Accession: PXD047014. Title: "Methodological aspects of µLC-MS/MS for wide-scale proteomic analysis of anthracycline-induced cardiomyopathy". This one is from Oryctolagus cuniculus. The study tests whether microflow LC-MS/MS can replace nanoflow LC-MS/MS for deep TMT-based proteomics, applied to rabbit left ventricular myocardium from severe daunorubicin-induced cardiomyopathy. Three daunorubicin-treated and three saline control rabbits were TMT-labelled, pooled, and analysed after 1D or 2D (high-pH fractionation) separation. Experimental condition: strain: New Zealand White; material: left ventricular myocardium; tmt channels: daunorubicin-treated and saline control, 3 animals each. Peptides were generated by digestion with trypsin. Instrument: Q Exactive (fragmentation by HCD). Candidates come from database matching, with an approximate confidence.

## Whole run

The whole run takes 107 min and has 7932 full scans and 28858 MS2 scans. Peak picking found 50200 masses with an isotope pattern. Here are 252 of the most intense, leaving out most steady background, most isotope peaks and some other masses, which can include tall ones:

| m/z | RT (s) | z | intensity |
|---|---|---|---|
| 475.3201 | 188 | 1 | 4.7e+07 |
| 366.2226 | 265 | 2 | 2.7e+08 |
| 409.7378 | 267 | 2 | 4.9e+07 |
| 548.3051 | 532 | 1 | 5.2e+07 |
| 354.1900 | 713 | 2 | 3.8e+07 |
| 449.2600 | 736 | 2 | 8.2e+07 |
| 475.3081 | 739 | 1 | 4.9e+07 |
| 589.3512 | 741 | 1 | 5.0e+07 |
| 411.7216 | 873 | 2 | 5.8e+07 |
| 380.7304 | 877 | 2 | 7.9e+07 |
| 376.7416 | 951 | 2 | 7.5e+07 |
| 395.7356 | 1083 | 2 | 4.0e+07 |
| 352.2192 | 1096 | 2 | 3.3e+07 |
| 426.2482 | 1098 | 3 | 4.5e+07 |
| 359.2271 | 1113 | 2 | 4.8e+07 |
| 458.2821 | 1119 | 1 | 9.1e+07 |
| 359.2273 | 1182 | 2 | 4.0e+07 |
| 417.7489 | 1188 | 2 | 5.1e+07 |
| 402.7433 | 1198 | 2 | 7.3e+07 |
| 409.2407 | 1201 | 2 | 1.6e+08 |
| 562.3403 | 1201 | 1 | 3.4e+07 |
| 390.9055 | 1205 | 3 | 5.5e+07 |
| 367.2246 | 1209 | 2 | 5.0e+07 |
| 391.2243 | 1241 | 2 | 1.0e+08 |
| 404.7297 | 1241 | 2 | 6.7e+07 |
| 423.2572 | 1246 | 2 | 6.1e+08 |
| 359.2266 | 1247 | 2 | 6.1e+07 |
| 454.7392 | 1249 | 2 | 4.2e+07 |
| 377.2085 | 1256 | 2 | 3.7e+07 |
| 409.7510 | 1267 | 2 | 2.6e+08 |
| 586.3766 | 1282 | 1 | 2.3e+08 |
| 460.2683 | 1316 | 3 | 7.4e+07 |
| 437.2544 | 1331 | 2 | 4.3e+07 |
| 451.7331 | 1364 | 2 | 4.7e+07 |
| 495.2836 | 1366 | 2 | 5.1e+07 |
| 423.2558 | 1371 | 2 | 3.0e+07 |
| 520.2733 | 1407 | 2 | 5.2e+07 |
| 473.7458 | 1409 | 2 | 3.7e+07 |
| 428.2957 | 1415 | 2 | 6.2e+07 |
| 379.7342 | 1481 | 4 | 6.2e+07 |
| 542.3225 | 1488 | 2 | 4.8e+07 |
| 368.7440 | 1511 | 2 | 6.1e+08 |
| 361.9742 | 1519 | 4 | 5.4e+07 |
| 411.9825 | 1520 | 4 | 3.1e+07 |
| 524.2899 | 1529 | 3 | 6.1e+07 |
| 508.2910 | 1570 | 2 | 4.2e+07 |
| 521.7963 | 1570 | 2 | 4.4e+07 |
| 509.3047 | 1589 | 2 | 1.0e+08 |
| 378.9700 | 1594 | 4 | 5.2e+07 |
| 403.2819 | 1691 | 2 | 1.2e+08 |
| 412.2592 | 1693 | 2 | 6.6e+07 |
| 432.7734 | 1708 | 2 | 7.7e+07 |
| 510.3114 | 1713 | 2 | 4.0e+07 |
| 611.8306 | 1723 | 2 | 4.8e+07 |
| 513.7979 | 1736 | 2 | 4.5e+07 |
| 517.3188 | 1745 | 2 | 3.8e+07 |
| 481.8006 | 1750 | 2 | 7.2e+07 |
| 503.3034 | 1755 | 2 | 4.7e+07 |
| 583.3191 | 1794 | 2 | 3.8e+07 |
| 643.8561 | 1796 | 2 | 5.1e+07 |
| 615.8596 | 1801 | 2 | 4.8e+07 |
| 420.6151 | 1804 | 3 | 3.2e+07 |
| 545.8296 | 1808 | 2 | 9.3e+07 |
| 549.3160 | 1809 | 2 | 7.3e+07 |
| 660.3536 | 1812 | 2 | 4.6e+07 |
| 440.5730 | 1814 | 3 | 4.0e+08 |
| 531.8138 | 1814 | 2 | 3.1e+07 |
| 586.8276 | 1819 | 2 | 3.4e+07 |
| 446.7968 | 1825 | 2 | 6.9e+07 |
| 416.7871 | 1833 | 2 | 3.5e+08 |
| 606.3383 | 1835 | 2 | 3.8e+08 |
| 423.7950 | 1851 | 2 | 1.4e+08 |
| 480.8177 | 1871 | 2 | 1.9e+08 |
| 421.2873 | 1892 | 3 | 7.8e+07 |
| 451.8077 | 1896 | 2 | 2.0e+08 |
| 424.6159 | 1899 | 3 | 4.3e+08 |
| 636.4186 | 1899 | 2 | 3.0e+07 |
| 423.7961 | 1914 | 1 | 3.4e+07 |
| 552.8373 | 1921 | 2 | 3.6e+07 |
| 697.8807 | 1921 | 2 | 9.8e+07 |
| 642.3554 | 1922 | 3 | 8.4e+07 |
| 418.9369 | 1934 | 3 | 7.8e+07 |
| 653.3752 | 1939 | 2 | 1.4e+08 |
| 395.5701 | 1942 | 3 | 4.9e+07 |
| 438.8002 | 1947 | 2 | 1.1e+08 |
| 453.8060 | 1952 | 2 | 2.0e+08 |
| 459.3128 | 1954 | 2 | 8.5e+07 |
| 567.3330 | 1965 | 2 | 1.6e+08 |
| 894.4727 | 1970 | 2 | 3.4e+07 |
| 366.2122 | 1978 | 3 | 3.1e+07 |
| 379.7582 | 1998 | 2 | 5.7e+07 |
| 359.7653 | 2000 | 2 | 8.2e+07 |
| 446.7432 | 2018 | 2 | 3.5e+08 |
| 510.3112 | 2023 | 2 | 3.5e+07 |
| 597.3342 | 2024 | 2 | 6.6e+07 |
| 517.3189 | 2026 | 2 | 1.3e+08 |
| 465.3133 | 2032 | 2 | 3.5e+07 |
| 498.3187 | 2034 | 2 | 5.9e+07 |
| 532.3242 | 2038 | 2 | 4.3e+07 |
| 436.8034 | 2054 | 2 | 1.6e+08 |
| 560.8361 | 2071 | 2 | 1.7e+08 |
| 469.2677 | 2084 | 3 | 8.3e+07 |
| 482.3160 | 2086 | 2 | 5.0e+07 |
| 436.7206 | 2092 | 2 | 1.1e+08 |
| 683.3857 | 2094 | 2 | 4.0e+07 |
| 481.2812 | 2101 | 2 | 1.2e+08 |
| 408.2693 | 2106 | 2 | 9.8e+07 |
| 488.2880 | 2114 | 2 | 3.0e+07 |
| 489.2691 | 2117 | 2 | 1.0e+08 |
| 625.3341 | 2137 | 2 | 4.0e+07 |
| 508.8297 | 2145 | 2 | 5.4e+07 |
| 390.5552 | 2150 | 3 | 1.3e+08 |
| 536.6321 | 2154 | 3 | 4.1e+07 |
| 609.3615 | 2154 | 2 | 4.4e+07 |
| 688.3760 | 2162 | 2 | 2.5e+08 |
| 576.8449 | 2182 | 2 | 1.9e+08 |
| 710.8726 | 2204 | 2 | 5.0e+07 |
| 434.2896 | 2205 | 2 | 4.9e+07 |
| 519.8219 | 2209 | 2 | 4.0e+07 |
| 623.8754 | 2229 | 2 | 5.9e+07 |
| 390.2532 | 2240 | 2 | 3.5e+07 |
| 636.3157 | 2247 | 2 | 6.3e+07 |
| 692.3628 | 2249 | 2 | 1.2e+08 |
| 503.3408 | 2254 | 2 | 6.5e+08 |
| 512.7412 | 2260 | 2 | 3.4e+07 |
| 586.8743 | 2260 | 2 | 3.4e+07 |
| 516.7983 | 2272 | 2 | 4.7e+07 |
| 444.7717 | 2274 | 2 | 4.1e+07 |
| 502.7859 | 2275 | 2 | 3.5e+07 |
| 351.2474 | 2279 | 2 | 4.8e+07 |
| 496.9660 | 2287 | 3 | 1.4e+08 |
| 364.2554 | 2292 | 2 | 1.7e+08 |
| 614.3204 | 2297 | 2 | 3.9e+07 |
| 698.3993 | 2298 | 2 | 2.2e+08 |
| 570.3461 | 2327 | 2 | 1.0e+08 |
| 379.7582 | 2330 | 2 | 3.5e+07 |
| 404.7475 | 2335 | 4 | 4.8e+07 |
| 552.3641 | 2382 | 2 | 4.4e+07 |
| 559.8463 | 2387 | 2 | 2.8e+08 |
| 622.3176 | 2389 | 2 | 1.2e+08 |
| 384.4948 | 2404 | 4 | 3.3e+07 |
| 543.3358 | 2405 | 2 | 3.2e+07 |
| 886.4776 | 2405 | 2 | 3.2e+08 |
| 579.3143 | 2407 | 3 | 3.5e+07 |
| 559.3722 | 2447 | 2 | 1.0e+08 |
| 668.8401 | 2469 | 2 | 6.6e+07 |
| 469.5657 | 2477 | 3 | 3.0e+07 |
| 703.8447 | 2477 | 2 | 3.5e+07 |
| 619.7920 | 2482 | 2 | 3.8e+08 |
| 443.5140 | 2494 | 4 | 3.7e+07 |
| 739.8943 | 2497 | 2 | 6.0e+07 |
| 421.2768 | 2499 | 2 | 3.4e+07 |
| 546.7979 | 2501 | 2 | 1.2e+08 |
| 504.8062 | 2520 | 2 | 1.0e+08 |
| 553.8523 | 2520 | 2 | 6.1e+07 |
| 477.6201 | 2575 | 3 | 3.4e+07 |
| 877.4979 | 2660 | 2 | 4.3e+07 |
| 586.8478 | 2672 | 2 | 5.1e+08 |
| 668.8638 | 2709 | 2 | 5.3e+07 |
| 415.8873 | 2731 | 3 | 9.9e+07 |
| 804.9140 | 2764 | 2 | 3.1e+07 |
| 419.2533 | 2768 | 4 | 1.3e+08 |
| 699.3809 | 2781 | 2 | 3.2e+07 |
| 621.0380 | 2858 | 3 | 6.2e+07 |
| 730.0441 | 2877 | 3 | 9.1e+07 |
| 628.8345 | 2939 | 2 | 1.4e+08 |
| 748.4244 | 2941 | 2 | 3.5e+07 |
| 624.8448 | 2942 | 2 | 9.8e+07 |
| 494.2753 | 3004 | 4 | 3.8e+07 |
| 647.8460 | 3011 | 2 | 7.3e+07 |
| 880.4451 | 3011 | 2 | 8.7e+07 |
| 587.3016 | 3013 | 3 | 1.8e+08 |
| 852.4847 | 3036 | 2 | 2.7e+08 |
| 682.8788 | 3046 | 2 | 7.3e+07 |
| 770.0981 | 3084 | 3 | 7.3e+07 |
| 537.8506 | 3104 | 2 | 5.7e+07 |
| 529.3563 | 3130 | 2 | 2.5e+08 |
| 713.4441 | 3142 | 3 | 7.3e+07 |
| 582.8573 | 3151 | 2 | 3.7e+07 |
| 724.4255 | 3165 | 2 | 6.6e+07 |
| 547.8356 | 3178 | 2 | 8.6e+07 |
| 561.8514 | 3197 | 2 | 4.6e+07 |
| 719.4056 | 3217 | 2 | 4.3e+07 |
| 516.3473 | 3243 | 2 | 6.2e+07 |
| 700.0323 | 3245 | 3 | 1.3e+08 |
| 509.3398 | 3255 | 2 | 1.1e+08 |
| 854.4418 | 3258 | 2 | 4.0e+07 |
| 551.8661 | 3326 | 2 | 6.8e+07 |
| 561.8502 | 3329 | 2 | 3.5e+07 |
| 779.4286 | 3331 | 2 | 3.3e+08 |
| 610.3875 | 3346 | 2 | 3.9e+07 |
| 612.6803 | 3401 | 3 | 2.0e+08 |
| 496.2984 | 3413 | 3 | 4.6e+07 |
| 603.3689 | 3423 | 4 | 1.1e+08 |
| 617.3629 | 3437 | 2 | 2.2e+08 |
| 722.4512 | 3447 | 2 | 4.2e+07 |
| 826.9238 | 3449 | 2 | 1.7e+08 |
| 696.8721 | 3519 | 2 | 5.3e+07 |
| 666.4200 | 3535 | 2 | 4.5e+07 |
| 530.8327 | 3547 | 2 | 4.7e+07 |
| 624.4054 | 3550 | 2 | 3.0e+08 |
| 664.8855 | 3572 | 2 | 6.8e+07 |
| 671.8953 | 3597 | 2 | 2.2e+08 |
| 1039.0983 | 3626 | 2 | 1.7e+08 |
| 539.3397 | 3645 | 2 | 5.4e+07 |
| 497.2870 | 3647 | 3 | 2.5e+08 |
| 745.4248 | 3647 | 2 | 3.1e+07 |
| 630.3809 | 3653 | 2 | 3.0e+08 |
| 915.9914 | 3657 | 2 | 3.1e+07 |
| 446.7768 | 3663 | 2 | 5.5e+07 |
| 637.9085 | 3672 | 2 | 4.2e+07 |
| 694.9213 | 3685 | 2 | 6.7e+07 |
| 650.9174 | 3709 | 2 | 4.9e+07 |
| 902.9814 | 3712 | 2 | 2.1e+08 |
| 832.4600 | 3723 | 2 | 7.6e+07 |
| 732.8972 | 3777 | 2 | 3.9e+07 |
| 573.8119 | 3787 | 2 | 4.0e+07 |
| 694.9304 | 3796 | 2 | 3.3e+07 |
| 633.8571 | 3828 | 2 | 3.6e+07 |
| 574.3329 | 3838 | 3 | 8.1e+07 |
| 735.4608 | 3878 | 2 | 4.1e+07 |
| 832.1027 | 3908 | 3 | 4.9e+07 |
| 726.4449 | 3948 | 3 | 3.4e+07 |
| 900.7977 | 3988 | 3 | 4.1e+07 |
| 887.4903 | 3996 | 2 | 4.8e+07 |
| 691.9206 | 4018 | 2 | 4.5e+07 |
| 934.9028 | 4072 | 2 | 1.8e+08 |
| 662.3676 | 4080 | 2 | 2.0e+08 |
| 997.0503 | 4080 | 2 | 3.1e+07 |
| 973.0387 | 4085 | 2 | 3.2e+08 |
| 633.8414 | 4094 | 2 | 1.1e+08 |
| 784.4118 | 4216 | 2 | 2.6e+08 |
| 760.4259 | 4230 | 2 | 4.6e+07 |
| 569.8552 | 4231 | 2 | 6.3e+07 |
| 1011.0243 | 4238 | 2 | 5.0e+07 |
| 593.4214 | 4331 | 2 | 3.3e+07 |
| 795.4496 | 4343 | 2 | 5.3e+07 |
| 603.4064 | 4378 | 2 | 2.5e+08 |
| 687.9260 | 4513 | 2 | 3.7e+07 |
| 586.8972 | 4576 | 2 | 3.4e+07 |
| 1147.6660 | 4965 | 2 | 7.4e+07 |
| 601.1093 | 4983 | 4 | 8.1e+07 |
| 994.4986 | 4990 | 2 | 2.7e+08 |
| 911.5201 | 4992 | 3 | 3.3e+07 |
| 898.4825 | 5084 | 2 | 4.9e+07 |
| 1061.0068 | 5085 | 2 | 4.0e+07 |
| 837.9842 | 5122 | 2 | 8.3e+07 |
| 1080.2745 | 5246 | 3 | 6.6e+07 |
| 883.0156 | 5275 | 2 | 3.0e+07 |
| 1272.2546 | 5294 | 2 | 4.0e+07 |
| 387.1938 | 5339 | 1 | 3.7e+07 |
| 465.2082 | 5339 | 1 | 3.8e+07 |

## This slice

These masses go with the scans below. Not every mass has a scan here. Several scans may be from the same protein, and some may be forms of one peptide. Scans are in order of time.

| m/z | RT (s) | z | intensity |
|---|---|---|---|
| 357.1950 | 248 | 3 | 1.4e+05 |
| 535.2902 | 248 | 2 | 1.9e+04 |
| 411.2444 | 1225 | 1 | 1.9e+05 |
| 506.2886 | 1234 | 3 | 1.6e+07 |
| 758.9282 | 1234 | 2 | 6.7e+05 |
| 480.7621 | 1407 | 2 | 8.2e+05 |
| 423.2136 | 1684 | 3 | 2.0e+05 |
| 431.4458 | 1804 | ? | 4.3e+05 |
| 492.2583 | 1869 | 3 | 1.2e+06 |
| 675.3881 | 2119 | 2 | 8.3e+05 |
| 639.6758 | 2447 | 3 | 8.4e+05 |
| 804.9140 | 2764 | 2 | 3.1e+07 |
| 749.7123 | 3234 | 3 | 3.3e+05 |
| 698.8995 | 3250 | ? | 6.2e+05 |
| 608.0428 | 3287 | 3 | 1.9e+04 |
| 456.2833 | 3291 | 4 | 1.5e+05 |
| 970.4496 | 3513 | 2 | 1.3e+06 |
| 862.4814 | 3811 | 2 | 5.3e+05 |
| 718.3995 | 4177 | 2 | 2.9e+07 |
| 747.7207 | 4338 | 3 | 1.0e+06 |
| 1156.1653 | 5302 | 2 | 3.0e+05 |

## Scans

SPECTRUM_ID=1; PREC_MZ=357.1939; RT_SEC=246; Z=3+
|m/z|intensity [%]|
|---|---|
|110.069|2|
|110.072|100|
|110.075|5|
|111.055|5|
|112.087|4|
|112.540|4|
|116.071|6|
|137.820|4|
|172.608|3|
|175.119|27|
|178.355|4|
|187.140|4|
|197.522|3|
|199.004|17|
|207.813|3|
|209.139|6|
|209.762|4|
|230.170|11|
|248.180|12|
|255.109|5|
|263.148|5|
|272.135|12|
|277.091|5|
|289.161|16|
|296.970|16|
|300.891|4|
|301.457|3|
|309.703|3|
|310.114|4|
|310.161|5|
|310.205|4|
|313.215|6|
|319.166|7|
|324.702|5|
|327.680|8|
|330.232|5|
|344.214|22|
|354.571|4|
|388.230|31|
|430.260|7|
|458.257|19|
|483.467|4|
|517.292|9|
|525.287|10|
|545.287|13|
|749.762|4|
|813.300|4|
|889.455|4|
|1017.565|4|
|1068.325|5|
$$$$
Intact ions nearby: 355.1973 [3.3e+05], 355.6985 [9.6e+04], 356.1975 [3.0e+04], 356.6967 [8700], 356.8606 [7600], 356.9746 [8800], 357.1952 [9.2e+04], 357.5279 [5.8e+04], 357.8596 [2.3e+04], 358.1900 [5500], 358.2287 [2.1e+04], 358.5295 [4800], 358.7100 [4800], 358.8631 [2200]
Candidates:
1) (+229.16)-NNSHVNR (prob. 99%)
From: THUMP domain-containing protein 1 (THUMPD1, G1SY47)
Peak labels: 110.072 immonium H, 388.230 y3, 175.119 y1, 344.214 b1, 458.257 b2, 289.161 y2, 545.287 b3, 272.135 y2-NH3, 230.170 whole tag, 525.287 y4, 517.292 a3, 430.260 a2, 263.148 y4²⁺, 112.087 immonium R-NH3

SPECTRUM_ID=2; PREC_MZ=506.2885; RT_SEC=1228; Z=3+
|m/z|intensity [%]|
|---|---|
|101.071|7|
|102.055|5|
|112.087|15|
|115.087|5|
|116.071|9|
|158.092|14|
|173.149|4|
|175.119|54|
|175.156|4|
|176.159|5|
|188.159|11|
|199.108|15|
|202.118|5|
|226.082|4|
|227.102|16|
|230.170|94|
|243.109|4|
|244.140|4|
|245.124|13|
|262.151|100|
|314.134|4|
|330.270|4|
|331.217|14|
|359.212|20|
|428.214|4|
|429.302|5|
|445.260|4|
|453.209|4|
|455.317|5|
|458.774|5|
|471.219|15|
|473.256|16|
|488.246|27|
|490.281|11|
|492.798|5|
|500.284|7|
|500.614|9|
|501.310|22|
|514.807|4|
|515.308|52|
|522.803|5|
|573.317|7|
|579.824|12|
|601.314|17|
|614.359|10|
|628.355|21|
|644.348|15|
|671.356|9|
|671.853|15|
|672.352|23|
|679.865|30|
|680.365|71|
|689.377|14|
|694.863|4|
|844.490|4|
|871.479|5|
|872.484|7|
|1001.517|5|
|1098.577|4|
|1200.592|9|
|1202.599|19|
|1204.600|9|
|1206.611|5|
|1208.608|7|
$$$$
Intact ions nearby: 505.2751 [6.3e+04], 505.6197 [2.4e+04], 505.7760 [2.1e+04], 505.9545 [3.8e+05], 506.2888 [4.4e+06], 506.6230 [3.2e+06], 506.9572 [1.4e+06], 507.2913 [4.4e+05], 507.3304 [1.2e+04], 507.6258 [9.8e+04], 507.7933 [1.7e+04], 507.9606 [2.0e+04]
Candidates:
1) (+229.16)-ENQAK(+229.16)PESR (prob. 99%)
From: Very long-chain specific acyl-CoA dehydrogenase, mitochondrial (ACADVL, G1TLK9)
Peak labels: 262.151 y2, 230.170 whole tag, 175.119 y1, 515.308 b5²⁺, 488.246 y4, 672.352 b4, 628.355 b7²⁺, 359.212 b1, 601.314 b3, 473.256 b2, 227.102 internal-PE, 112.087 immonium R-NH3, 471.219 y4-NH3, 199.108 internal-PE-CO, 158.092 y1-NH3, 331.217 a1, 245.124 y2-NH3, 579.824 y8²⁺, 500.614 p-NH3³⁺, 573.317 a3, 101.071 immonium Q, 500.284 p-H2O³⁺, 429.302 internal-AK(+229.16), 458.774 y6²⁺, 455.317 internal-K(+229.16)P, 102.055 immonium E, 522.803 y7²⁺, 314.134 internal-PES, 244.140 y2-H2O, 243.109 internal-NQ, 445.260 a2

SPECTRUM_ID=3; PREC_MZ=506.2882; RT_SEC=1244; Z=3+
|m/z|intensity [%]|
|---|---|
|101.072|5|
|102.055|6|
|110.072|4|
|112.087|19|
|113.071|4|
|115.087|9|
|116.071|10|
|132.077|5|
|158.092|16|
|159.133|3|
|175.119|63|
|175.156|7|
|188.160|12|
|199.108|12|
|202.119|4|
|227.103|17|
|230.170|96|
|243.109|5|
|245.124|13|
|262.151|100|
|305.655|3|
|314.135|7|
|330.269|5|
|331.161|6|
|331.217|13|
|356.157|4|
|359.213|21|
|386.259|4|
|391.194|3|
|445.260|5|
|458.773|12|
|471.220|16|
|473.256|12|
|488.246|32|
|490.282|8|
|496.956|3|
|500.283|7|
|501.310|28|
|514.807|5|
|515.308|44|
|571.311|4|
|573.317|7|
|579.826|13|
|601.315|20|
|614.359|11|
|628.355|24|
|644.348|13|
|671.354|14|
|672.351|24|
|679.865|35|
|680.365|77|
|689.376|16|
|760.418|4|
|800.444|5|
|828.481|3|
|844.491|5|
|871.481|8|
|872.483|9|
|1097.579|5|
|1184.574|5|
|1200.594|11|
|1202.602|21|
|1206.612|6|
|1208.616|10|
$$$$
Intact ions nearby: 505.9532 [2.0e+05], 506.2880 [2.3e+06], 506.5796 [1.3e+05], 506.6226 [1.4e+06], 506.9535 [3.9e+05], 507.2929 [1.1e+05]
Same precursor as scan 2 and at about the same time. Shared peaks include that scan's b4, b5²⁺, b7²⁺, y1, y2, y4, y6²⁺ and y8²⁺.
Candidates:
1) (+229.16)-ENQAK(+229.16)PESR (prob. 99%)
From: Very long-chain specific acyl-CoA dehydrogenase, mitochondrial (ACADVL, G1TLK9)
Peak labels: 262.151 y2, 230.170 whole tag, 175.119 y1, 515.308 b5²⁺, 488.246 y4, 628.355 b7²⁺, 672.351 b4, 359.213 b1, 601.315 b3, 112.087 immonium R-NH3, 227.103 internal-PE, 158.092 y1-NH3, 471.220 y4-NH3, 245.124 y2-NH3, 331.217 a1, 579.826 y8²⁺, 199.108 internal-PE-CO, 473.256 b2, 458.773 y6²⁺, 500.283 p-H2O³⁺, 314.135 internal-PES, 573.317 a3, 102.055 immonium E, 243.109 internal-NQ, 445.260 a2, 101.072 immonium Q, 571.311 y8-NH3²⁺, 391.194 y3, 828.481 y5-NH3

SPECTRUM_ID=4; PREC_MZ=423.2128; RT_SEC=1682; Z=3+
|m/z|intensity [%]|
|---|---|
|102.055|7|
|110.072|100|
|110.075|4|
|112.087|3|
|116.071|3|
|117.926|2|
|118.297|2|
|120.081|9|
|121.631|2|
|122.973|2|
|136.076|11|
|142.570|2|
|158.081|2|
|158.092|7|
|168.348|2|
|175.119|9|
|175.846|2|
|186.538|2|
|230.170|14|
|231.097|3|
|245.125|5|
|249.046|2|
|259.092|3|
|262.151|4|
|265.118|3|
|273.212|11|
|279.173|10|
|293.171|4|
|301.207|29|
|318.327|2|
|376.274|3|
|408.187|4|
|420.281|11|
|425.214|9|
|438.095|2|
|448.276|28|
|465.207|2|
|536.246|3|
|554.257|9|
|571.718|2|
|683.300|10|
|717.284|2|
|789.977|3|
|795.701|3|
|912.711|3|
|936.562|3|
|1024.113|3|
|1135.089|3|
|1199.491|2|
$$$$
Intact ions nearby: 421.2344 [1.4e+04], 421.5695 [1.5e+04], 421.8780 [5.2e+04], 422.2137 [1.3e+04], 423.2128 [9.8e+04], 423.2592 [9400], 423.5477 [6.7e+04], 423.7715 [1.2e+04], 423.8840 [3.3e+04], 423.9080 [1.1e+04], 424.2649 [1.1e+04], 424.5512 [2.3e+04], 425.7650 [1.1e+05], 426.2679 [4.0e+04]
Candidates:
1) (+229.16)-AFHEEYSR (prob. 99%)
From: Ubiquitin carboxyl-terminal hydrolase 28 (USP28, A0A5F9C2E6)
Peak labels: 110.072 immonium H, 301.207 b1, 448.276 b2, 230.170 whole tag, 136.076 immonium Y, 420.281 a2, 273.212 a1, 683.300 y5, 425.214 y3, 554.257 y4, 175.119 y1, 120.081 immonium F, 158.092 y1-NH3, 102.055 immonium E, 245.125 y2-NH3, 262.151 y2, 408.187 y3-NH3, 293.171 b3²⁺, 231.097 internal-EE-CO, 112.087 immonium R-NH3, 536.246 y4-H2O, 259.092 internal-EE

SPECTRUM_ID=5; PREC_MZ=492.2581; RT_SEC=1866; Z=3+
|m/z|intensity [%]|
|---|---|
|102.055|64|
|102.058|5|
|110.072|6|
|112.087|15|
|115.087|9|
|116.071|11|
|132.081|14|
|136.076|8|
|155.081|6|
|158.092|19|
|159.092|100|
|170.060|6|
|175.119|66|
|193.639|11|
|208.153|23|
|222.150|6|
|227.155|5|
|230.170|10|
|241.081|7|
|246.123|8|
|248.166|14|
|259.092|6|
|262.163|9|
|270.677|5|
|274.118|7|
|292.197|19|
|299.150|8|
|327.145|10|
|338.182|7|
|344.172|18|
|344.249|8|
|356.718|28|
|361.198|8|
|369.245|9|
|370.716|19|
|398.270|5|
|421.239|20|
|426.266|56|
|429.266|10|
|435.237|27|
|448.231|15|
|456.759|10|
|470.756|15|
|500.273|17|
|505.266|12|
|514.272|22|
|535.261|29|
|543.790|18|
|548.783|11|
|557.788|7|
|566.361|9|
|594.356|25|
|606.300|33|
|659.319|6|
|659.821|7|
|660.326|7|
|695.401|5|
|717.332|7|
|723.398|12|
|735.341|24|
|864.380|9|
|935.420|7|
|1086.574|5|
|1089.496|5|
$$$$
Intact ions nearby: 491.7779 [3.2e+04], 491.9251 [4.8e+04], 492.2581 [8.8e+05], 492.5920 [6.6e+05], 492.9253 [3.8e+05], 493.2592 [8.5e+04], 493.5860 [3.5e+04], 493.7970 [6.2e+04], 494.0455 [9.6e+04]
Candidates:
1) (+229.16)-RGPAEEASSWR (prob. 99%)
From: Eukaryotic translation initiation factor 3 subunit A (EIF3A, G1SMZ5)
Peak labels: 159.092 immonium W, 175.119 y1, 102.055 immonium E, 426.266 b2-NH3, 606.300 y5, 535.261 y4, 435.237 b6²⁺, 594.356 b4-NH3, 735.341 y6, 514.272 b8²⁺, 158.092 y1-NH3, 370.716 b5²⁺, 344.172 y2-NH3, 470.756 b7²⁺, 448.231 y3, 112.087 immonium R-NH3, 505.266 b8-H2O²⁺, 723.398 b5-NH3, 548.783 b9-H2O²⁺, 193.639 b1²⁺, 230.170 whole tag, 864.380 y7, 262.163 b3-NH3²⁺, 361.198 y2, 246.123 internal-SW-CO, 557.788 b9²⁺, 935.420 y8, 241.081 internal-EE-H2O, 274.118 internal-SW, 717.332 y6-H2O, 222.150 b2²⁺, 155.081 internal-GP, 259.092 internal-EE, 1089.496 y10, 270.677 b3²⁺

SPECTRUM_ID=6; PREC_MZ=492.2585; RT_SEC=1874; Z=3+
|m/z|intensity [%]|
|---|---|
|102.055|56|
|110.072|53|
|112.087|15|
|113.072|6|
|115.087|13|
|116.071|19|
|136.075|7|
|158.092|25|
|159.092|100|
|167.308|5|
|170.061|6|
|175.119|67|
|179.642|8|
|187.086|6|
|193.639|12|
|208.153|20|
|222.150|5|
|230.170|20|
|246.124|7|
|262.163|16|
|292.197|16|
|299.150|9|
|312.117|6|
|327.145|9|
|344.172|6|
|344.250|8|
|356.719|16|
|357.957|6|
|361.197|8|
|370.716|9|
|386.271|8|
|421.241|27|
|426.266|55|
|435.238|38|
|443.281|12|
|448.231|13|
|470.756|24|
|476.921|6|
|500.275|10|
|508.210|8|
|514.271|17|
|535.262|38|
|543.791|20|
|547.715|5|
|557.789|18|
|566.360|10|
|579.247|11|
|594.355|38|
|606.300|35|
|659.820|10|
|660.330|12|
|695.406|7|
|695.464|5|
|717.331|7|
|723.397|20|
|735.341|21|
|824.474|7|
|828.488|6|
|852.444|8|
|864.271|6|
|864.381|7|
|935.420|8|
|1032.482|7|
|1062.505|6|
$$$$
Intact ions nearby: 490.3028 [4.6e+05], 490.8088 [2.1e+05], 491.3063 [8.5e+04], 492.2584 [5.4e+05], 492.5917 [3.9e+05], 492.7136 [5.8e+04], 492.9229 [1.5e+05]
The same precursor as scan 5 and at about the same time. Recurring here: scan 5's y1, y2, y3, y4, y5, y6, y7 and y8.
Candidates:
1) (+229.16)-RGPAEEASSWR (prob. 99%)
From: Eukaryotic translation initiation factor 3 subunit A (EIF3A, G1SMZ5)
Peak labels: 159.092 immonium W, 175.119 y1, 102.055 immonium E, 426.266 b2-NH3, 435.238 b6²⁺, 594.355 b4-NH3, 535.262 y4, 606.300 y5, 158.092 y1-NH3, 470.756 b7²⁺, 735.341 y6, 230.170 whole tag, 723.397 b5-NH3, 557.789 b9²⁺, 514.271 b8²⁺, 262.163 b3-NH3²⁺, 112.087 immonium R-NH3, 448.231 y3, 193.639 b1²⁺, 370.716 b5²⁺, 852.444 b6-NH3, 361.197 y2, 935.420 y8, 386.271 b1, 864.381 y7, 717.331 y6-H2O, 1032.482 y9, 344.172 y2-NH3, 222.150 b2²⁺

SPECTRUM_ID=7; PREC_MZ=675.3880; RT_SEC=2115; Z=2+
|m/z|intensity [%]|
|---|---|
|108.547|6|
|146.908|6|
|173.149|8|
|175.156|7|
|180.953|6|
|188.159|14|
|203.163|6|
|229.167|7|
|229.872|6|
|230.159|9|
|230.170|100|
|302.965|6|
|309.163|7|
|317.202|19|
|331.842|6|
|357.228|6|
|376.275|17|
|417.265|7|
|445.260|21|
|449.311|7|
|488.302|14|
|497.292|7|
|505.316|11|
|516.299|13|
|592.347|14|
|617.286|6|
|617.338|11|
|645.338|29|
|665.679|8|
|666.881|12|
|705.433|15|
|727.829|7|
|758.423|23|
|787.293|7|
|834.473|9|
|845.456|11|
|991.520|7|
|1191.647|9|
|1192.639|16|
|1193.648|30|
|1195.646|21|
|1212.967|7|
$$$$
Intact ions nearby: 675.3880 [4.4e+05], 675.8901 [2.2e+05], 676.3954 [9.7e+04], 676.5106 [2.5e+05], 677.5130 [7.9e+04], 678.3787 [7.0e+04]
Candidates:
1) (+229.16)-SQAELSEK(+229.16) (prob. 99%)
From: Early endosome antigen 1 (EEA1, G1SWY6)
Peak labels: 230.170 whole tag, 645.338 b4, 758.423 b5, 445.260 b2, 317.202 b1, 376.275 y1, 705.433 y4, 592.347 y3, 488.302 a3, 516.299 b3, 845.456 b6, 505.316 y2, 834.473 y5, 417.265 a2

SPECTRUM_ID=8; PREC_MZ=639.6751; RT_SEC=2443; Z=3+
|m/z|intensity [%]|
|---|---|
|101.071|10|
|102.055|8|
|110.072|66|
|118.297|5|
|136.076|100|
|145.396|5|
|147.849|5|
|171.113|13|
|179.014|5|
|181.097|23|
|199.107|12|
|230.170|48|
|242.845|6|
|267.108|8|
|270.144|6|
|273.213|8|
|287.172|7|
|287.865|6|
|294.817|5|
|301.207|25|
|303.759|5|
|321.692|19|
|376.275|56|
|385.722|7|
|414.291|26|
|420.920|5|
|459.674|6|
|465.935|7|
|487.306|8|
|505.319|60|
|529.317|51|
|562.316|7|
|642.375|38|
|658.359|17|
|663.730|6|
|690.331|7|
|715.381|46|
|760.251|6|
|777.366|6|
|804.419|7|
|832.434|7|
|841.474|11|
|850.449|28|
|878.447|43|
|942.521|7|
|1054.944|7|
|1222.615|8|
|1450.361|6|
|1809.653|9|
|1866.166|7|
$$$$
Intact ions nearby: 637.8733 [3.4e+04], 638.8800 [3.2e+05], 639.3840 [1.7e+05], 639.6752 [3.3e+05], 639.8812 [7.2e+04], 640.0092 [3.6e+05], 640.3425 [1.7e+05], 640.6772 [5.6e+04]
Candidates:
1) (+229.16)-ALN(+0.98)EGYPTAQHEK(+229.16) (prob. 99%)
From: Very long-chain specific acyl-CoA dehydrogenase, mitochondrial (ACADVL, G1TLK9)
Peak labels: 136.076 immonium Y, 110.072 immonium H, 505.319 y2, 376.275 y1, 529.317 b3, 230.170 whole tag, 715.381 b5, 878.447 b6, 642.375 y3, 850.449 a6, 414.291 b2, 301.207 b1, 181.097 internal-PT-H2O, 321.692 y3²⁺, 658.359 b4, 171.113 internal-PT-CO, 199.107 internal-PT, 841.474 y5, 101.071 immonium Q, 487.306 y2-H2O, 273.213 a1, 267.108 internal-HE, 102.055 immonium E, 385.722 y4²⁺, 942.521 y6, 270.144 internal-PTA

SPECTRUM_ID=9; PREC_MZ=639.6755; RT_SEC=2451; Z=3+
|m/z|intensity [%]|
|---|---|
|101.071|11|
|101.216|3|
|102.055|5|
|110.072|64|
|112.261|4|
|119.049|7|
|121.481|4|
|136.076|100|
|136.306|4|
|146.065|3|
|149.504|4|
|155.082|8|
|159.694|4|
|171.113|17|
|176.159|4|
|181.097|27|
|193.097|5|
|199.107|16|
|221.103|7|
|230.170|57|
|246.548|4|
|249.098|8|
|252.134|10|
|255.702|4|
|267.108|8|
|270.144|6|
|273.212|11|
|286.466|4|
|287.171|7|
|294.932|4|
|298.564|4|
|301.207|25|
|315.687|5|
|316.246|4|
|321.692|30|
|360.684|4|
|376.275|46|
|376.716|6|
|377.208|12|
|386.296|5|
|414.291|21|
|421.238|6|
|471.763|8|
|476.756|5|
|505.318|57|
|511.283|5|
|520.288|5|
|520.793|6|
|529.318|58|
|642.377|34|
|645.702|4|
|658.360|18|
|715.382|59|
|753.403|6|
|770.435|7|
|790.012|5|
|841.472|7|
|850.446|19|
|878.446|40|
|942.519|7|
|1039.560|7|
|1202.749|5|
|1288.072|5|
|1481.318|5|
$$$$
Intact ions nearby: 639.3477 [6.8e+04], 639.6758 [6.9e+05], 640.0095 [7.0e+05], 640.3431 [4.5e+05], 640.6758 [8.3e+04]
The same precursor as scan 8 and at about the same time. Recurring here: scan 8's b5, b6, y1, y2, y3, y3²⁺, y5 and y6.
Candidates:
1) (+229.16)-ALN(+0.98)EGYPTAQHEK(+229.16) (prob. 99%)
From: Very long-chain specific acyl-CoA dehydrogenase, mitochondrial (ACADVL, G1TLK9)
Peak labels: 136.076 immonium Y, 110.072 immonium H, 715.382 b5, 529.318 b3, 505.318 y2, 230.170 whole tag, 376.275 y1, 878.446 b6, 642.377 y3, 321.692 y3²⁺, 181.097 internal-PT-H2O, 301.207 b1, 414.291 b2, 850.446 a6, 658.360 b4, 171.113 internal-PT-CO, 199.107 internal-PT, 377.208 y4-NH3²⁺, 273.212 a1, 101.071 immonium Q, 252.134 internal-PTA-H2O, 249.098 internal-HE-H2O, 267.108 internal-HE, 471.763 y6²⁺, 770.435 y4, 841.472 y5, 942.519 y6, 270.144 internal-PTA, 421.238 y5²⁺, 376.716 y4-H2O²⁺, 520.793 y7²⁺+i, 753.403 y4-NH3, 386.296 a2, 520.288 y7²⁺, 102.055 immonium E, 511.283 y7-H2O²⁺

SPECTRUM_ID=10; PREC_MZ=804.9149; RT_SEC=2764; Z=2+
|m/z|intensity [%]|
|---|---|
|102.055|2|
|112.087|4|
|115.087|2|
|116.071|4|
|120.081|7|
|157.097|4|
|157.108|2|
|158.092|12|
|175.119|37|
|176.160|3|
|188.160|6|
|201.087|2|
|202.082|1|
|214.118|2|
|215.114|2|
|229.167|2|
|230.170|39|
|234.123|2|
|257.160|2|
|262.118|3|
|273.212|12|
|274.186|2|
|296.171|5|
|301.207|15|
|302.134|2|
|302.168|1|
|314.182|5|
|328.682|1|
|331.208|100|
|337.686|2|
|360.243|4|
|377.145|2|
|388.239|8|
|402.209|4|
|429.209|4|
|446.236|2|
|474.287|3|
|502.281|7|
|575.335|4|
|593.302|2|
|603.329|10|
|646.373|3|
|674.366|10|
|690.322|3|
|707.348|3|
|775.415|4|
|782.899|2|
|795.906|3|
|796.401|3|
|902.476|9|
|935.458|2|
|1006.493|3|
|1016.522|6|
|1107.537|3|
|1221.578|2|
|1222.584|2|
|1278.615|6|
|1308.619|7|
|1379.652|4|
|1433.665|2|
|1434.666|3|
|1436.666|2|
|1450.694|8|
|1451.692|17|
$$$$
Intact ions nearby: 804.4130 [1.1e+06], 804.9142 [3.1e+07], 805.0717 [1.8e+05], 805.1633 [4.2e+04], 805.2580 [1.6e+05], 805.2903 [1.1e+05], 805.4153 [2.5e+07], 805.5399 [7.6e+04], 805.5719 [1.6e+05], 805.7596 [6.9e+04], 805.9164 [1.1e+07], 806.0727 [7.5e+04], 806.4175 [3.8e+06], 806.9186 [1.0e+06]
Candidates:
1) (+229.16)-ASNTAEVNFDGVR (prob. 99%)
From: Very long-chain specific acyl-CoA dehydrogenase, mitochondrial (ACADVL, G1TLK9)
Peak labels: 331.208 y3, 230.170 whole tag, 175.119 y1, 301.207 b1, 273.212 a1, 158.092 y1-NH3, 603.329 b4, 674.366 b5, 902.476 b7, 388.239 b2, 120.081 immonium F, 1308.619 y12, 502.281 b3, 1278.615 b10, 1016.522 b8, 314.182 y3-NH3, 575.335 a4, 157.097 internal-GV, 429.209 y4-NH3, 360.243 a2, 112.087 immonium R-NH3, 646.373 a5, 1006.493 y9, 690.322 y6-NH3, 1107.537 y10, 796.401 p-NH3²⁺, 474.287 a3, 262.118 internal-NF, 795.906 p-H2O²⁺, 707.348 y6, 302.134 internal-TAE, 935.458 y8, 446.236 y4, 234.123 internal-NF-CO, 593.302 y5, 102.055 immonium E, 201.087 internal-AE, 274.186 y2, 214.118 internal-VN, 377.145 internal-NFD, 257.160 y2-NH3, 157.108 y1-H2O, 1222.584 y11+i, 1221.578 y11, 202.082 internal-SN

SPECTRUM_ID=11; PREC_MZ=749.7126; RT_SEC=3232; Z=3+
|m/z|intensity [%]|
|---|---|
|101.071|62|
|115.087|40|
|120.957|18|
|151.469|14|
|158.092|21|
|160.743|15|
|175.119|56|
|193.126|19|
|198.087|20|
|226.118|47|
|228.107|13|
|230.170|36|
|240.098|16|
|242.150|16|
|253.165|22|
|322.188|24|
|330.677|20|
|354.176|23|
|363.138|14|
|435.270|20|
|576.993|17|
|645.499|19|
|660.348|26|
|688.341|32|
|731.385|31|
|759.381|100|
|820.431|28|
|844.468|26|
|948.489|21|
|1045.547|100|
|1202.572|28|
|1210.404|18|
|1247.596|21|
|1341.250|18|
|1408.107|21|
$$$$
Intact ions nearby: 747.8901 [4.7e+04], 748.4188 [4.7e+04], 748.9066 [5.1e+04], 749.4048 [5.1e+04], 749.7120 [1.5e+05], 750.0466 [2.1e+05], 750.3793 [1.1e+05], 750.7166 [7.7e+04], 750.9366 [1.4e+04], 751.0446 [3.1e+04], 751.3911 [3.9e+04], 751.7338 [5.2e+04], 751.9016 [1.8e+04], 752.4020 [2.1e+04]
Candidates:
1) IRESMAALQSDPQQQELFR (prob. 99%)
From: Very long-chain specific acyl-CoA dehydrogenase, mitochondrial (ACADVL, G1TLK9)
Peak labels: 1045.547 y8, 759.381 b7, 101.071 immonium Q, 175.119 y1, 226.118 internal-PQ, 688.341 b6, 731.385 a7, 820.431 y6, 1202.572 b11, 660.348 a6, 322.188 y2, 354.176 internal-PQQ, 253.165 b2-NH3, 948.489 y7, 1247.596 y10, 158.092 y1-NH3, 435.270 y3, 242.150 internal-LQ

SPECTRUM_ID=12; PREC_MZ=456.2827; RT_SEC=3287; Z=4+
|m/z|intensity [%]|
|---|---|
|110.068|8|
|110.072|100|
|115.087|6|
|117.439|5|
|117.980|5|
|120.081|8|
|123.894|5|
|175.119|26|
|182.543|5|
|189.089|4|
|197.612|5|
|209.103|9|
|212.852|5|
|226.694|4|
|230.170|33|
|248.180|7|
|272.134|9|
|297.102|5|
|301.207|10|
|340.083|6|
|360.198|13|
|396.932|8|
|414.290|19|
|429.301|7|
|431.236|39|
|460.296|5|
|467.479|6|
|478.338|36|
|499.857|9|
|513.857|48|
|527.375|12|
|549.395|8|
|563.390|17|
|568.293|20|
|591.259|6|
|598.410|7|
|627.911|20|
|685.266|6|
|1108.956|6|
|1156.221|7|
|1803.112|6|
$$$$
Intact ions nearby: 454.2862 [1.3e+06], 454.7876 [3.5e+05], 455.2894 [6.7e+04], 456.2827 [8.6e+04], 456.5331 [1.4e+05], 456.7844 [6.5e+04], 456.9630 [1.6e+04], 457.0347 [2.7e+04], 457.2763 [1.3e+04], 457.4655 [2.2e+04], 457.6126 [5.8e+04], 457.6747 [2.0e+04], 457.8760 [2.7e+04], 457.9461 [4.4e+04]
Candidates:
1) (+229.16)-AIIAK(+229.16)AVEHAANR (prob. 99%)
From: Very long-chain specific acyl-CoA dehydrogenase, mitochondrial (ACADVL, G1TLK9)
Peak labels: 110.072 immonium H, 513.857 b6²⁺, 431.236 y4, 478.338 b5²⁺, 230.170 whole tag, 175.119 y1, 568.293 y5, 627.911 b8²⁺, 414.290 b2, 563.390 b7²⁺, 360.198 y3, 527.375 b3, 301.207 b1, 272.134 y2-NH3, 209.103 internal-HA, 429.301 internal-AK(+229.16), 598.410 b4

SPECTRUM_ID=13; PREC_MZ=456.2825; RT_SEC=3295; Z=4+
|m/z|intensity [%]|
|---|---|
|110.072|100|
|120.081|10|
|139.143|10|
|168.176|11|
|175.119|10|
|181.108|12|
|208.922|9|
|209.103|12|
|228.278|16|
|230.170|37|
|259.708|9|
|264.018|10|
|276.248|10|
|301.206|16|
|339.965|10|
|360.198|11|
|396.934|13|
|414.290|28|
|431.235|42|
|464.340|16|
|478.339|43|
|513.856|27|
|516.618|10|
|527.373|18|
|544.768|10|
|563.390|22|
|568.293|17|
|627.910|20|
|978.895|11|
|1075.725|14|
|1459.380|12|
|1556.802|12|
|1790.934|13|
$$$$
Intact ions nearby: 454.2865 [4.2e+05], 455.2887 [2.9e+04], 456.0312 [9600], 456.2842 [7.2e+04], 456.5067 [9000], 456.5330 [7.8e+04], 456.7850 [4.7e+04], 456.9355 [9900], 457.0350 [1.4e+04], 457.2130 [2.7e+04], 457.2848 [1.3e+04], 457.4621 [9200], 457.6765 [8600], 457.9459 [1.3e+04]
Same precursor as scan 12 and at about the same time. Recurring here: that scan's b5²⁺, b6²⁺, b7²⁺, b8²⁺, y1, y3, y4 and y5.
Candidates:
1) (+229.16)-AIIAK(+229.16)AVEHAANR (prob. 99%)
From: Very long-chain specific acyl-CoA dehydrogenase, mitochondrial (ACADVL, G1TLK9)
Peak labels: 110.072 immonium H, 478.339 b5²⁺, 431.235 y4, 230.170 whole tag, 414.290 b2, 513.856 b6²⁺, 563.390 b7²⁺, 627.910 b8²⁺, 527.373 b3, 568.293 y5, 301.206 b1, 181.108 internal-HA-CO, 209.103 internal-HA, 360.198 y3, 175.119 y1

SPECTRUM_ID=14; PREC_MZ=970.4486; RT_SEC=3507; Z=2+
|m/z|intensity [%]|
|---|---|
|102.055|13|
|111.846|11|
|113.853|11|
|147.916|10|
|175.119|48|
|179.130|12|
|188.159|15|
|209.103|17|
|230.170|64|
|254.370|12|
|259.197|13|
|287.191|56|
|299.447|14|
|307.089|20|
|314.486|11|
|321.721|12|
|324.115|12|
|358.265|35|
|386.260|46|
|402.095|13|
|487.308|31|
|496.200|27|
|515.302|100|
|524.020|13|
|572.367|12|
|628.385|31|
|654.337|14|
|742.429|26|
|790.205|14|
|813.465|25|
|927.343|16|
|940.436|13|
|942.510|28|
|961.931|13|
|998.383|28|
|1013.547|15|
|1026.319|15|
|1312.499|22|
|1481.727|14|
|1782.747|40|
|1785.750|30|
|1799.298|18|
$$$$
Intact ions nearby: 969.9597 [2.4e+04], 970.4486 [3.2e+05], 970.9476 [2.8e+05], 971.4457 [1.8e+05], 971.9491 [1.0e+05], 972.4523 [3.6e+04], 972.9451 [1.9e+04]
Candidates:
1) (+229.16)-GVEINAEAGNMEATC(+45.99)R (prob. 99%)
From: Sarcoglycan delta (SGCD, G1SGL0)
Peak labels: 515.302 b3, 230.170 whole tag, 287.191 b1, 175.119 y1, 386.260 b2, 358.265 a2, 487.308 a3, 628.385 b4, 942.510 b7, 998.383 y9, 496.200 y4, 742.429 b5, 813.465 b6, 1312.499 y12, 307.089 y2-NH3, 927.343 y8, 1013.547 b8, 102.055 immonium E, 259.197 a1, 961.931 p-NH3²⁺, 324.115 y2

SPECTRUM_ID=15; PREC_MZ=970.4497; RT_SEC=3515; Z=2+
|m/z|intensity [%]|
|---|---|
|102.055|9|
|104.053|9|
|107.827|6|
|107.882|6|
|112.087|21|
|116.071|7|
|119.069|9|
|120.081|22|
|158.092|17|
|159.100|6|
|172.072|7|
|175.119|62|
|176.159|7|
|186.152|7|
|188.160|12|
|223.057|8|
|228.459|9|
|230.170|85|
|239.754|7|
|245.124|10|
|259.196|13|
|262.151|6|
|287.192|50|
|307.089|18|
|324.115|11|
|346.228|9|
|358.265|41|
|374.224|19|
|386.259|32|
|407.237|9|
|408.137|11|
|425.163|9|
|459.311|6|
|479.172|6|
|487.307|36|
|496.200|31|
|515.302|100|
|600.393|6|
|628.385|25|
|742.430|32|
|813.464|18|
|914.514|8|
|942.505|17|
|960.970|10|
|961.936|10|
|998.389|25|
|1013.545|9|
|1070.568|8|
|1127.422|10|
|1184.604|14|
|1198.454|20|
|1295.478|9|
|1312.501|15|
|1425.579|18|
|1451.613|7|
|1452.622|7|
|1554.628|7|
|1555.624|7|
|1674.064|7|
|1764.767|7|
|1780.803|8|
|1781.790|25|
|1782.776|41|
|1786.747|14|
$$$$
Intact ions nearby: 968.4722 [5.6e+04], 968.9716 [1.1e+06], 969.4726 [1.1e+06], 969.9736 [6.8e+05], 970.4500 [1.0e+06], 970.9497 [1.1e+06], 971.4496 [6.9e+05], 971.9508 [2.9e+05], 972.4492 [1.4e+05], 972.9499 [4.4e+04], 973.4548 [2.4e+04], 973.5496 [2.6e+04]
The same precursor as scan 14 and at about the same time. The peaks in common include scan 14's b6, b7, b8, y1, y2, y4, y9 and y12.
Candidates:
1) (+229.16)-GVEINAEAGNMEATC(+45.99)R (prob. 99%)
From: Sarcoglycan delta (SGCD, G1SGL0)
Peak labels: 515.302 b3, 230.170 whole tag, 175.119 y1, 287.192 b1, 358.265 a2, 487.307 a3, 386.259 b2, 742.430 b5, 496.200 y4, 628.385 b4, 998.389 y9, 112.087 immonium R-NH3, 1198.454 y11, 1425.579 y13, 307.089 y2-NH3, 813.464 b6, 158.092 y1-NH3, 942.505 b7, 1312.501 y12, 1184.604 b10, 259.196 a1, 408.137 y3-NH3, 324.115 y2, 961.936 p-NH3²⁺, 1127.422 y10, 104.053 immonium M, 1013.545 b8, 425.163 y3, 1295.478 y12-NH3, 102.055 immonium E, 1070.568 b9, 914.514 a7, 1555.624 y14+i, 172.072 internal-GN, 1554.628 y14, 600.393 a4, 479.172 y4-NH3

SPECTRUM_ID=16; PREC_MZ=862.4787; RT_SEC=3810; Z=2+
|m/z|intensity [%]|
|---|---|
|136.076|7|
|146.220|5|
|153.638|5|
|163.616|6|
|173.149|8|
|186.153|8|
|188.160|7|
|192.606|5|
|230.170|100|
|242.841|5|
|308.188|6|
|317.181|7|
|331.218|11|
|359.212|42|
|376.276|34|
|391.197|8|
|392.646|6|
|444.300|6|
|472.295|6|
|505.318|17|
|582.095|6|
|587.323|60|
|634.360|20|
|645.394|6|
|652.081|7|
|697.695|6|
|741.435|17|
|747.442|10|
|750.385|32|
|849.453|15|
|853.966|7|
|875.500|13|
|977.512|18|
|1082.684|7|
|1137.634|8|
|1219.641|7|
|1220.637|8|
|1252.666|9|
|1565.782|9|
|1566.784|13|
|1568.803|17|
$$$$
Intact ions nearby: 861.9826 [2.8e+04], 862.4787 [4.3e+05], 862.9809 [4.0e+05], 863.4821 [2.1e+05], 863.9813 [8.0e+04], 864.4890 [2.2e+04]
Candidates:
1) (+229.16)-ELDYVQLEEK(+229.16) (prob. 99%)
From: Early endosome antigen 1 (EEA1, G1SWY6)
Peak labels: 230.170 whole tag, 587.323 b3, 359.212 b1, 376.276 y1, 750.385 b4, 634.360 y3, 977.512 b6, 505.318 y2, 849.453 b5, 875.500 y5, 331.218 a1, 747.442 y4, 1252.666 y8, 1137.634 y7, 391.197 internal-YVQ, 1220.637 b8+i, 1219.641 b8, 136.076 immonium Y, 853.966 p-NH3²⁺, 444.300 a2, 472.295 b2

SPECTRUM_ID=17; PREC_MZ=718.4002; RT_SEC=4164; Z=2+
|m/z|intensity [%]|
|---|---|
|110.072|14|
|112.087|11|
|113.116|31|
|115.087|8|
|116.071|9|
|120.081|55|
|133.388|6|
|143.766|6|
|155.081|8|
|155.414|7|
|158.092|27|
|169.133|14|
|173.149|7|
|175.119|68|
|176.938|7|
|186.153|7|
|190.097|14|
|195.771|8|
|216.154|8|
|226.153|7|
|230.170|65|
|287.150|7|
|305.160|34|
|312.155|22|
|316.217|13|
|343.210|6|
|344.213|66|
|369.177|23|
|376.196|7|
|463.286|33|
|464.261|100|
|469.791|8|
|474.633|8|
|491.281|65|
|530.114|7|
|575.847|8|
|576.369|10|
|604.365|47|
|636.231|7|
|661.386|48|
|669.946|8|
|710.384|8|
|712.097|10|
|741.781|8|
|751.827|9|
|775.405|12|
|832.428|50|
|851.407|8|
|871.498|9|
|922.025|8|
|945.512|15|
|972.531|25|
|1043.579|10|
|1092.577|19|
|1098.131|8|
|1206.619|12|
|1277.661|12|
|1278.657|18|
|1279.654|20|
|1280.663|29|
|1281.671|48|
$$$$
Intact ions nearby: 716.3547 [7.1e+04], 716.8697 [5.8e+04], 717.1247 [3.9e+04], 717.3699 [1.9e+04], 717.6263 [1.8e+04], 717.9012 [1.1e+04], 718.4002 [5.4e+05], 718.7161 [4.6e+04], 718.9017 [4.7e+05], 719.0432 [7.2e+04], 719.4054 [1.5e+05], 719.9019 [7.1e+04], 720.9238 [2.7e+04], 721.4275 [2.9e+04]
Candidates:
1) (+229.16)-NFIGPVDAAFR (prob. 99%)
From: Hemopexin (HPX, P20058)
Peak labels: 464.261 y4, 175.119 y1, 344.213 b1, 230.170 whole tag, 491.281 b2, 120.081 immonium F, 832.428 y8, 661.386 b4, 604.365 b3, 305.160 y2-NH3, 463.286 a2, 158.092 y1-NH3, 972.531 b7, 369.177 internal-GPVD, 312.155 internal-PVD, 1092.577 y10, 945.512 y9, 316.217 a1, 775.405 y7, 112.087 immonium R-NH3, 1043.579 b8, 576.369 a3, 155.081 internal-GP, 376.196 y3-NH3

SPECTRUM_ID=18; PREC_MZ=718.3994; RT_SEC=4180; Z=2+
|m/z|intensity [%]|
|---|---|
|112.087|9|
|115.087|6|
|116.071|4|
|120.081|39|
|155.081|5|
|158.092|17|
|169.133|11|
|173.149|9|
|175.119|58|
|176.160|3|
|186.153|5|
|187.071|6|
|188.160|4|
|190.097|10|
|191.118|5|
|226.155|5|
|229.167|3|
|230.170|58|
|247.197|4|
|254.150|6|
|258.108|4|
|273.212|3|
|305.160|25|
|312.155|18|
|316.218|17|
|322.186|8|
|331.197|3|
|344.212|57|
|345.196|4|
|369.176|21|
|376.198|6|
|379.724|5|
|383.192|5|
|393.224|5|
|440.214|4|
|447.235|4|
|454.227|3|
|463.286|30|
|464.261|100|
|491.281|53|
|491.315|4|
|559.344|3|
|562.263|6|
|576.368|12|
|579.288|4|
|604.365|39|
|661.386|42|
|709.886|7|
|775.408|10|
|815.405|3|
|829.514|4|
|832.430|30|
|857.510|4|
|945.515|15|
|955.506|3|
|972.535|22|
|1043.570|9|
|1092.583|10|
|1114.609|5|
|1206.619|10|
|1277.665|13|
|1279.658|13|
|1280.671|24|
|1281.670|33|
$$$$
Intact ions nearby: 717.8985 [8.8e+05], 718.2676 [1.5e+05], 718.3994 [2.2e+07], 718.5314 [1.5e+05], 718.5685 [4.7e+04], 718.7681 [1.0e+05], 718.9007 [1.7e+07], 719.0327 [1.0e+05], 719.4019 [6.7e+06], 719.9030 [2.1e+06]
Same precursor as scan 17 and at about the same time. Recurring here: scan 17's b7, b8, y1, y4, y7, y8, y9 and y10.
Candidates:
1) (+229.16)-NFIGPVDAAFR (prob. 99%)
From: Hemopexin (HPX, P20058)
Peak labels: 464.261 y4, 230.170 whole tag, 175.119 y1, 344.212 b1, 491.281 b2, 661.386 b4, 120.081 immonium F, 604.365 b3, 463.286 a2, 832.430 y8, 305.160 y2-NH3, 972.535 b7, 369.176 internal-GPVD, 312.155 internal-PVD, 316.218 a1, 158.092 y1-NH3, 945.515 y9, 576.368 a3, 1092.583 y10, 775.408 y7, 112.087 immonium R-NH3, 1043.570 b8, 322.186 y2, 709.886 p-NH3²⁺, 562.263 y5-NH3, 376.198 y3-NH3, 254.150 internal-GPV, 187.071 internal-DA, 383.192 internal-PVDA, 393.224 y3, 1114.609 b9, 155.081 internal-GP, 829.514 a6, 857.510 b6, 258.108 internal-DAA, 579.288 y5, 447.235 y4-NH3, 815.405 y8-NH3, 454.227 internal-PVDAA, 955.506 b7-NH3

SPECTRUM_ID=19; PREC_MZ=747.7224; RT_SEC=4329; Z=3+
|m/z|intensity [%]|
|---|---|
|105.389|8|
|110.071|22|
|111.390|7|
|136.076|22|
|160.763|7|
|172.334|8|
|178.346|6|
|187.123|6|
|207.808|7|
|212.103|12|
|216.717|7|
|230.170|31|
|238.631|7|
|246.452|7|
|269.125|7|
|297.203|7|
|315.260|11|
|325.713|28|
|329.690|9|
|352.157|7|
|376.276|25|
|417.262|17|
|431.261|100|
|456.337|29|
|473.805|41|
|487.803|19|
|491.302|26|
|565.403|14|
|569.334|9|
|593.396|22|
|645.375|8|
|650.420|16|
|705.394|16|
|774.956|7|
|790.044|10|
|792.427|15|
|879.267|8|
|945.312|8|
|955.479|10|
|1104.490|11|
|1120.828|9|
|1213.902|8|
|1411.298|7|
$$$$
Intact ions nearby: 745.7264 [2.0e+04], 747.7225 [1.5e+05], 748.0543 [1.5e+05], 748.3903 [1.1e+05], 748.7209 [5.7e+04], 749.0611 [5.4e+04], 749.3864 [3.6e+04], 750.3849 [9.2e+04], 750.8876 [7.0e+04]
Candidates:
1) (+229.16)-LIHGPNLYC(+45.99)YSDVDK(+229.16) (prob. 99%)
From: a variant or close relative of Hemopexin (HPX, P20058)
Peak labels: 431.261 b6²⁺, 230.170 whole tag, 456.337 b2, 325.713 b4²⁺, 491.302 y2, 376.276 y1, 110.071 immonium H, 136.076 immonium Y, 593.396 b3, 487.803 b7²⁺, 650.420 b4, 705.394 y4, 792.427 y5, 565.403 a3, 212.103 internal-PN, 1104.490 y7, 315.260 a1, 569.334 b8²⁺, 297.203 b3²⁺, 269.125 internal-GPN

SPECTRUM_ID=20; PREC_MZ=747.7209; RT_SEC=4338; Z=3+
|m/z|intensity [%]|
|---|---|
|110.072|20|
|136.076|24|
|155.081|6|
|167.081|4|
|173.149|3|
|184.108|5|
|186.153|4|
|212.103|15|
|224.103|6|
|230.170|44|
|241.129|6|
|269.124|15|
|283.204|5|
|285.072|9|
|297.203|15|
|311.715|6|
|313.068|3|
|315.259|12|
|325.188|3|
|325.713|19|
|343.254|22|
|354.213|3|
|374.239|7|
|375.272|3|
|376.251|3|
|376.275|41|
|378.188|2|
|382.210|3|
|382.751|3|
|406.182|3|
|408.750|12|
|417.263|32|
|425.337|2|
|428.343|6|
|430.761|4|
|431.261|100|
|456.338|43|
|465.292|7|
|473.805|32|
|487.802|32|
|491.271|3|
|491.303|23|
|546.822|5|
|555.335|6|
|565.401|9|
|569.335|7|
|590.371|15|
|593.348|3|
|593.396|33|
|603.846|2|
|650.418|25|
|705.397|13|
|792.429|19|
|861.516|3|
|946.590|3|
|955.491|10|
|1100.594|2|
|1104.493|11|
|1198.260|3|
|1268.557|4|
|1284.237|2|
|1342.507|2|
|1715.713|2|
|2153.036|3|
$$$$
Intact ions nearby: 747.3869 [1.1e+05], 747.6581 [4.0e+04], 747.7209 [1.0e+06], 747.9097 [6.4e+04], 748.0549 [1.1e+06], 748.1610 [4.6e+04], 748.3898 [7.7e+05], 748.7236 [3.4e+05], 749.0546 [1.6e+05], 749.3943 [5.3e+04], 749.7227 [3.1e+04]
Same precursor as scan 19 and at about the same time. The peaks in common include scan 19's b6²⁺, b7²⁺, b8²⁺, y1, y2, y4, y5 and y7.
Candidates:
1) (+229.16)-LIHGPNLYC(+45.99)YSDVDK(+229.16) (prob. 99%)
From: a variant or close relative of Hemopexin (HPX, P20058)
Peak labels: 431.261 b6²⁺, 230.170 whole tag, 456.338 b2, 376.275 y1, 593.396 b3, 487.802 b7²⁺, 650.418 b4, 136.076 immonium Y, 491.303 y2, 343.254 b1, 110.072 immonium H, 325.713 b4²⁺, 792.429 y5, 297.203 b3²⁺, 212.103 internal-PN, 269.124 internal-GPN, 590.371 y3, 705.397 y4, 315.259 a1, 1104.493 y7, 955.491 y6, 565.401 a3, 285.072 internal-YC(+45.99)-CO, 374.239 b5²⁺, 569.335 b8²⁺, 155.081 internal-GP, 428.343 a2, 184.108 internal-PN-CO, 325.188 internal-PNL, 313.068 internal-YC(+45.99), 861.516 b6, 382.210 internal-GPNL, 406.182 internal-HGPN

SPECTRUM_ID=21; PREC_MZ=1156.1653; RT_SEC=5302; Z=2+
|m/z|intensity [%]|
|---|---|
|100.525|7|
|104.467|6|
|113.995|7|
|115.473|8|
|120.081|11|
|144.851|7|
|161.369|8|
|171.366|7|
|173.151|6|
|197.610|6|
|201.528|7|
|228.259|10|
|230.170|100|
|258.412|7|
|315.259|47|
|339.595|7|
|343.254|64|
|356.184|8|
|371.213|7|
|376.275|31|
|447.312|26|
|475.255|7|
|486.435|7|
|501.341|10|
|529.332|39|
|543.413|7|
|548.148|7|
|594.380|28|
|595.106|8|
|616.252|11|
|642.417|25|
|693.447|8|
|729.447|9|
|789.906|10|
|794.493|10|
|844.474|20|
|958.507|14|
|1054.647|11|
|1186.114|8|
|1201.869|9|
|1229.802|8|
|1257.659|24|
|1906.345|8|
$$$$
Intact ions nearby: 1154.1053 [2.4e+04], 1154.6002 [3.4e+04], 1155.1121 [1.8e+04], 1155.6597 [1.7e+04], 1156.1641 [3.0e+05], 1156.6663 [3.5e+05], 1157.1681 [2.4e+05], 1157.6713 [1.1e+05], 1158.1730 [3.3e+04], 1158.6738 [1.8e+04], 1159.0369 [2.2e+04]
Candidates:
1) (+229.16)-IWISN(+0.98)GGLADIFTVFAK(+229.16) (prob. 99%)
From: Very long-chain specific acyl-CoA dehydrogenase, mitochondrial (ACADVL, G1TLK9)
Peak labels: 230.170 whole tag, 343.254 b1, 315.259 a1, 529.332 b2, 376.275 y1, 594.380 y3, 447.312 y2, 642.417 b3, 1257.659 b10, 844.474 b5, 120.081 immonium F, 1054.647 y7, 794.493 y5, 501.341 a2, 729.447 b4, 693.447 y4

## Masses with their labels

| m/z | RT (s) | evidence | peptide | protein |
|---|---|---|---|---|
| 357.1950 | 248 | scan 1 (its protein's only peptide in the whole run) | (+229.16)-NNSHVNR | THUMPD1 (rests on one peptide) |
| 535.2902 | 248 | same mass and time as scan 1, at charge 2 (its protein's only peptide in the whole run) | (+229.16)-NNSHVNR | THUMPD1 (rests on one peptide) |
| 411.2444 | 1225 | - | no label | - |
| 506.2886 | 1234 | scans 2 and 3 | (+229.16)-ENQAK(+229.16)PESR | ACADVL |
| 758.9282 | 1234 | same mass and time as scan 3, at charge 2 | (+229.16)-ENQAK(+229.16)PESR | ACADVL |
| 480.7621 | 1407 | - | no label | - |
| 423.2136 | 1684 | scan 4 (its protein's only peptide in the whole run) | (+229.16)-AFHEEYSR | USP28 (rests on one peptide) |
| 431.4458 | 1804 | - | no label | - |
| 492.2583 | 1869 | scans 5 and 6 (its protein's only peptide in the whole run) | (+229.16)-RGPAEEASSWR | EIF3A (rests on one peptide) |
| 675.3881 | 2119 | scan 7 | (+229.16)-SQAELSEK(+229.16) | EEA1 |
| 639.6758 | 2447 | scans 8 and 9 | (+229.16)-ALN(+0.98)EGYPTAQHEK(+229.16) | ACADVL |
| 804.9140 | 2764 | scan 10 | (+229.16)-ASNTAEVNFDGVR | ACADVL |
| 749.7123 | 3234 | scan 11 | IRESMAALQSDPQQQELFR | ACADVL |
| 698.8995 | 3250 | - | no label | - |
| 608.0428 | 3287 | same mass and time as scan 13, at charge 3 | (+229.16)-AIIAK(+229.16)AVEHAANR | ACADVL |
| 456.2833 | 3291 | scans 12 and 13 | (+229.16)-AIIAK(+229.16)AVEHAANR | ACADVL |
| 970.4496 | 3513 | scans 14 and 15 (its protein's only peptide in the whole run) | (+229.16)-GVEINAEAGNMEATC(+45.99)R | SGCD (rests on one peptide) |
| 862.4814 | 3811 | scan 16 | (+229.16)-ELDYVQLEEK(+229.16) | EEA1 |
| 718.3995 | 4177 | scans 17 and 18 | (+229.16)-NFIGPVDAAFR | HPX |
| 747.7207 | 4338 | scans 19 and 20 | (+229.16)-LIHGPNLYC(+45.99)YSDVDK(+229.16) | a variant or close relative of HPX |
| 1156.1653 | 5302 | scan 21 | (+229.16)-IWISN(+0.98)GGLADIFTVFAK(+229.16) | ACADVL |

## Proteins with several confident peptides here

- Scans 2, 3, 8, 9, 10, 11, 12, 13 and 21: 6 peptides of Very long-chain specific acyl-CoA dehydrogenase, mitochondrial (ACADVL, G1TLK9). These scans cover residues 62-70, 247-263, 303-315, 353-365, 587-599 and 613-631 of its 654 residues.
- Scans 7 and 16: 2 peptides of Early endosome antigen 1 (EEA1, G1SWY6). These scans cover residues 314-323 and 362-369 of its 1323 residues.
- Scans 17, 18, 19 and 20: 2 peptides of Hemopexin (HPX, P20058) or of its close relatives.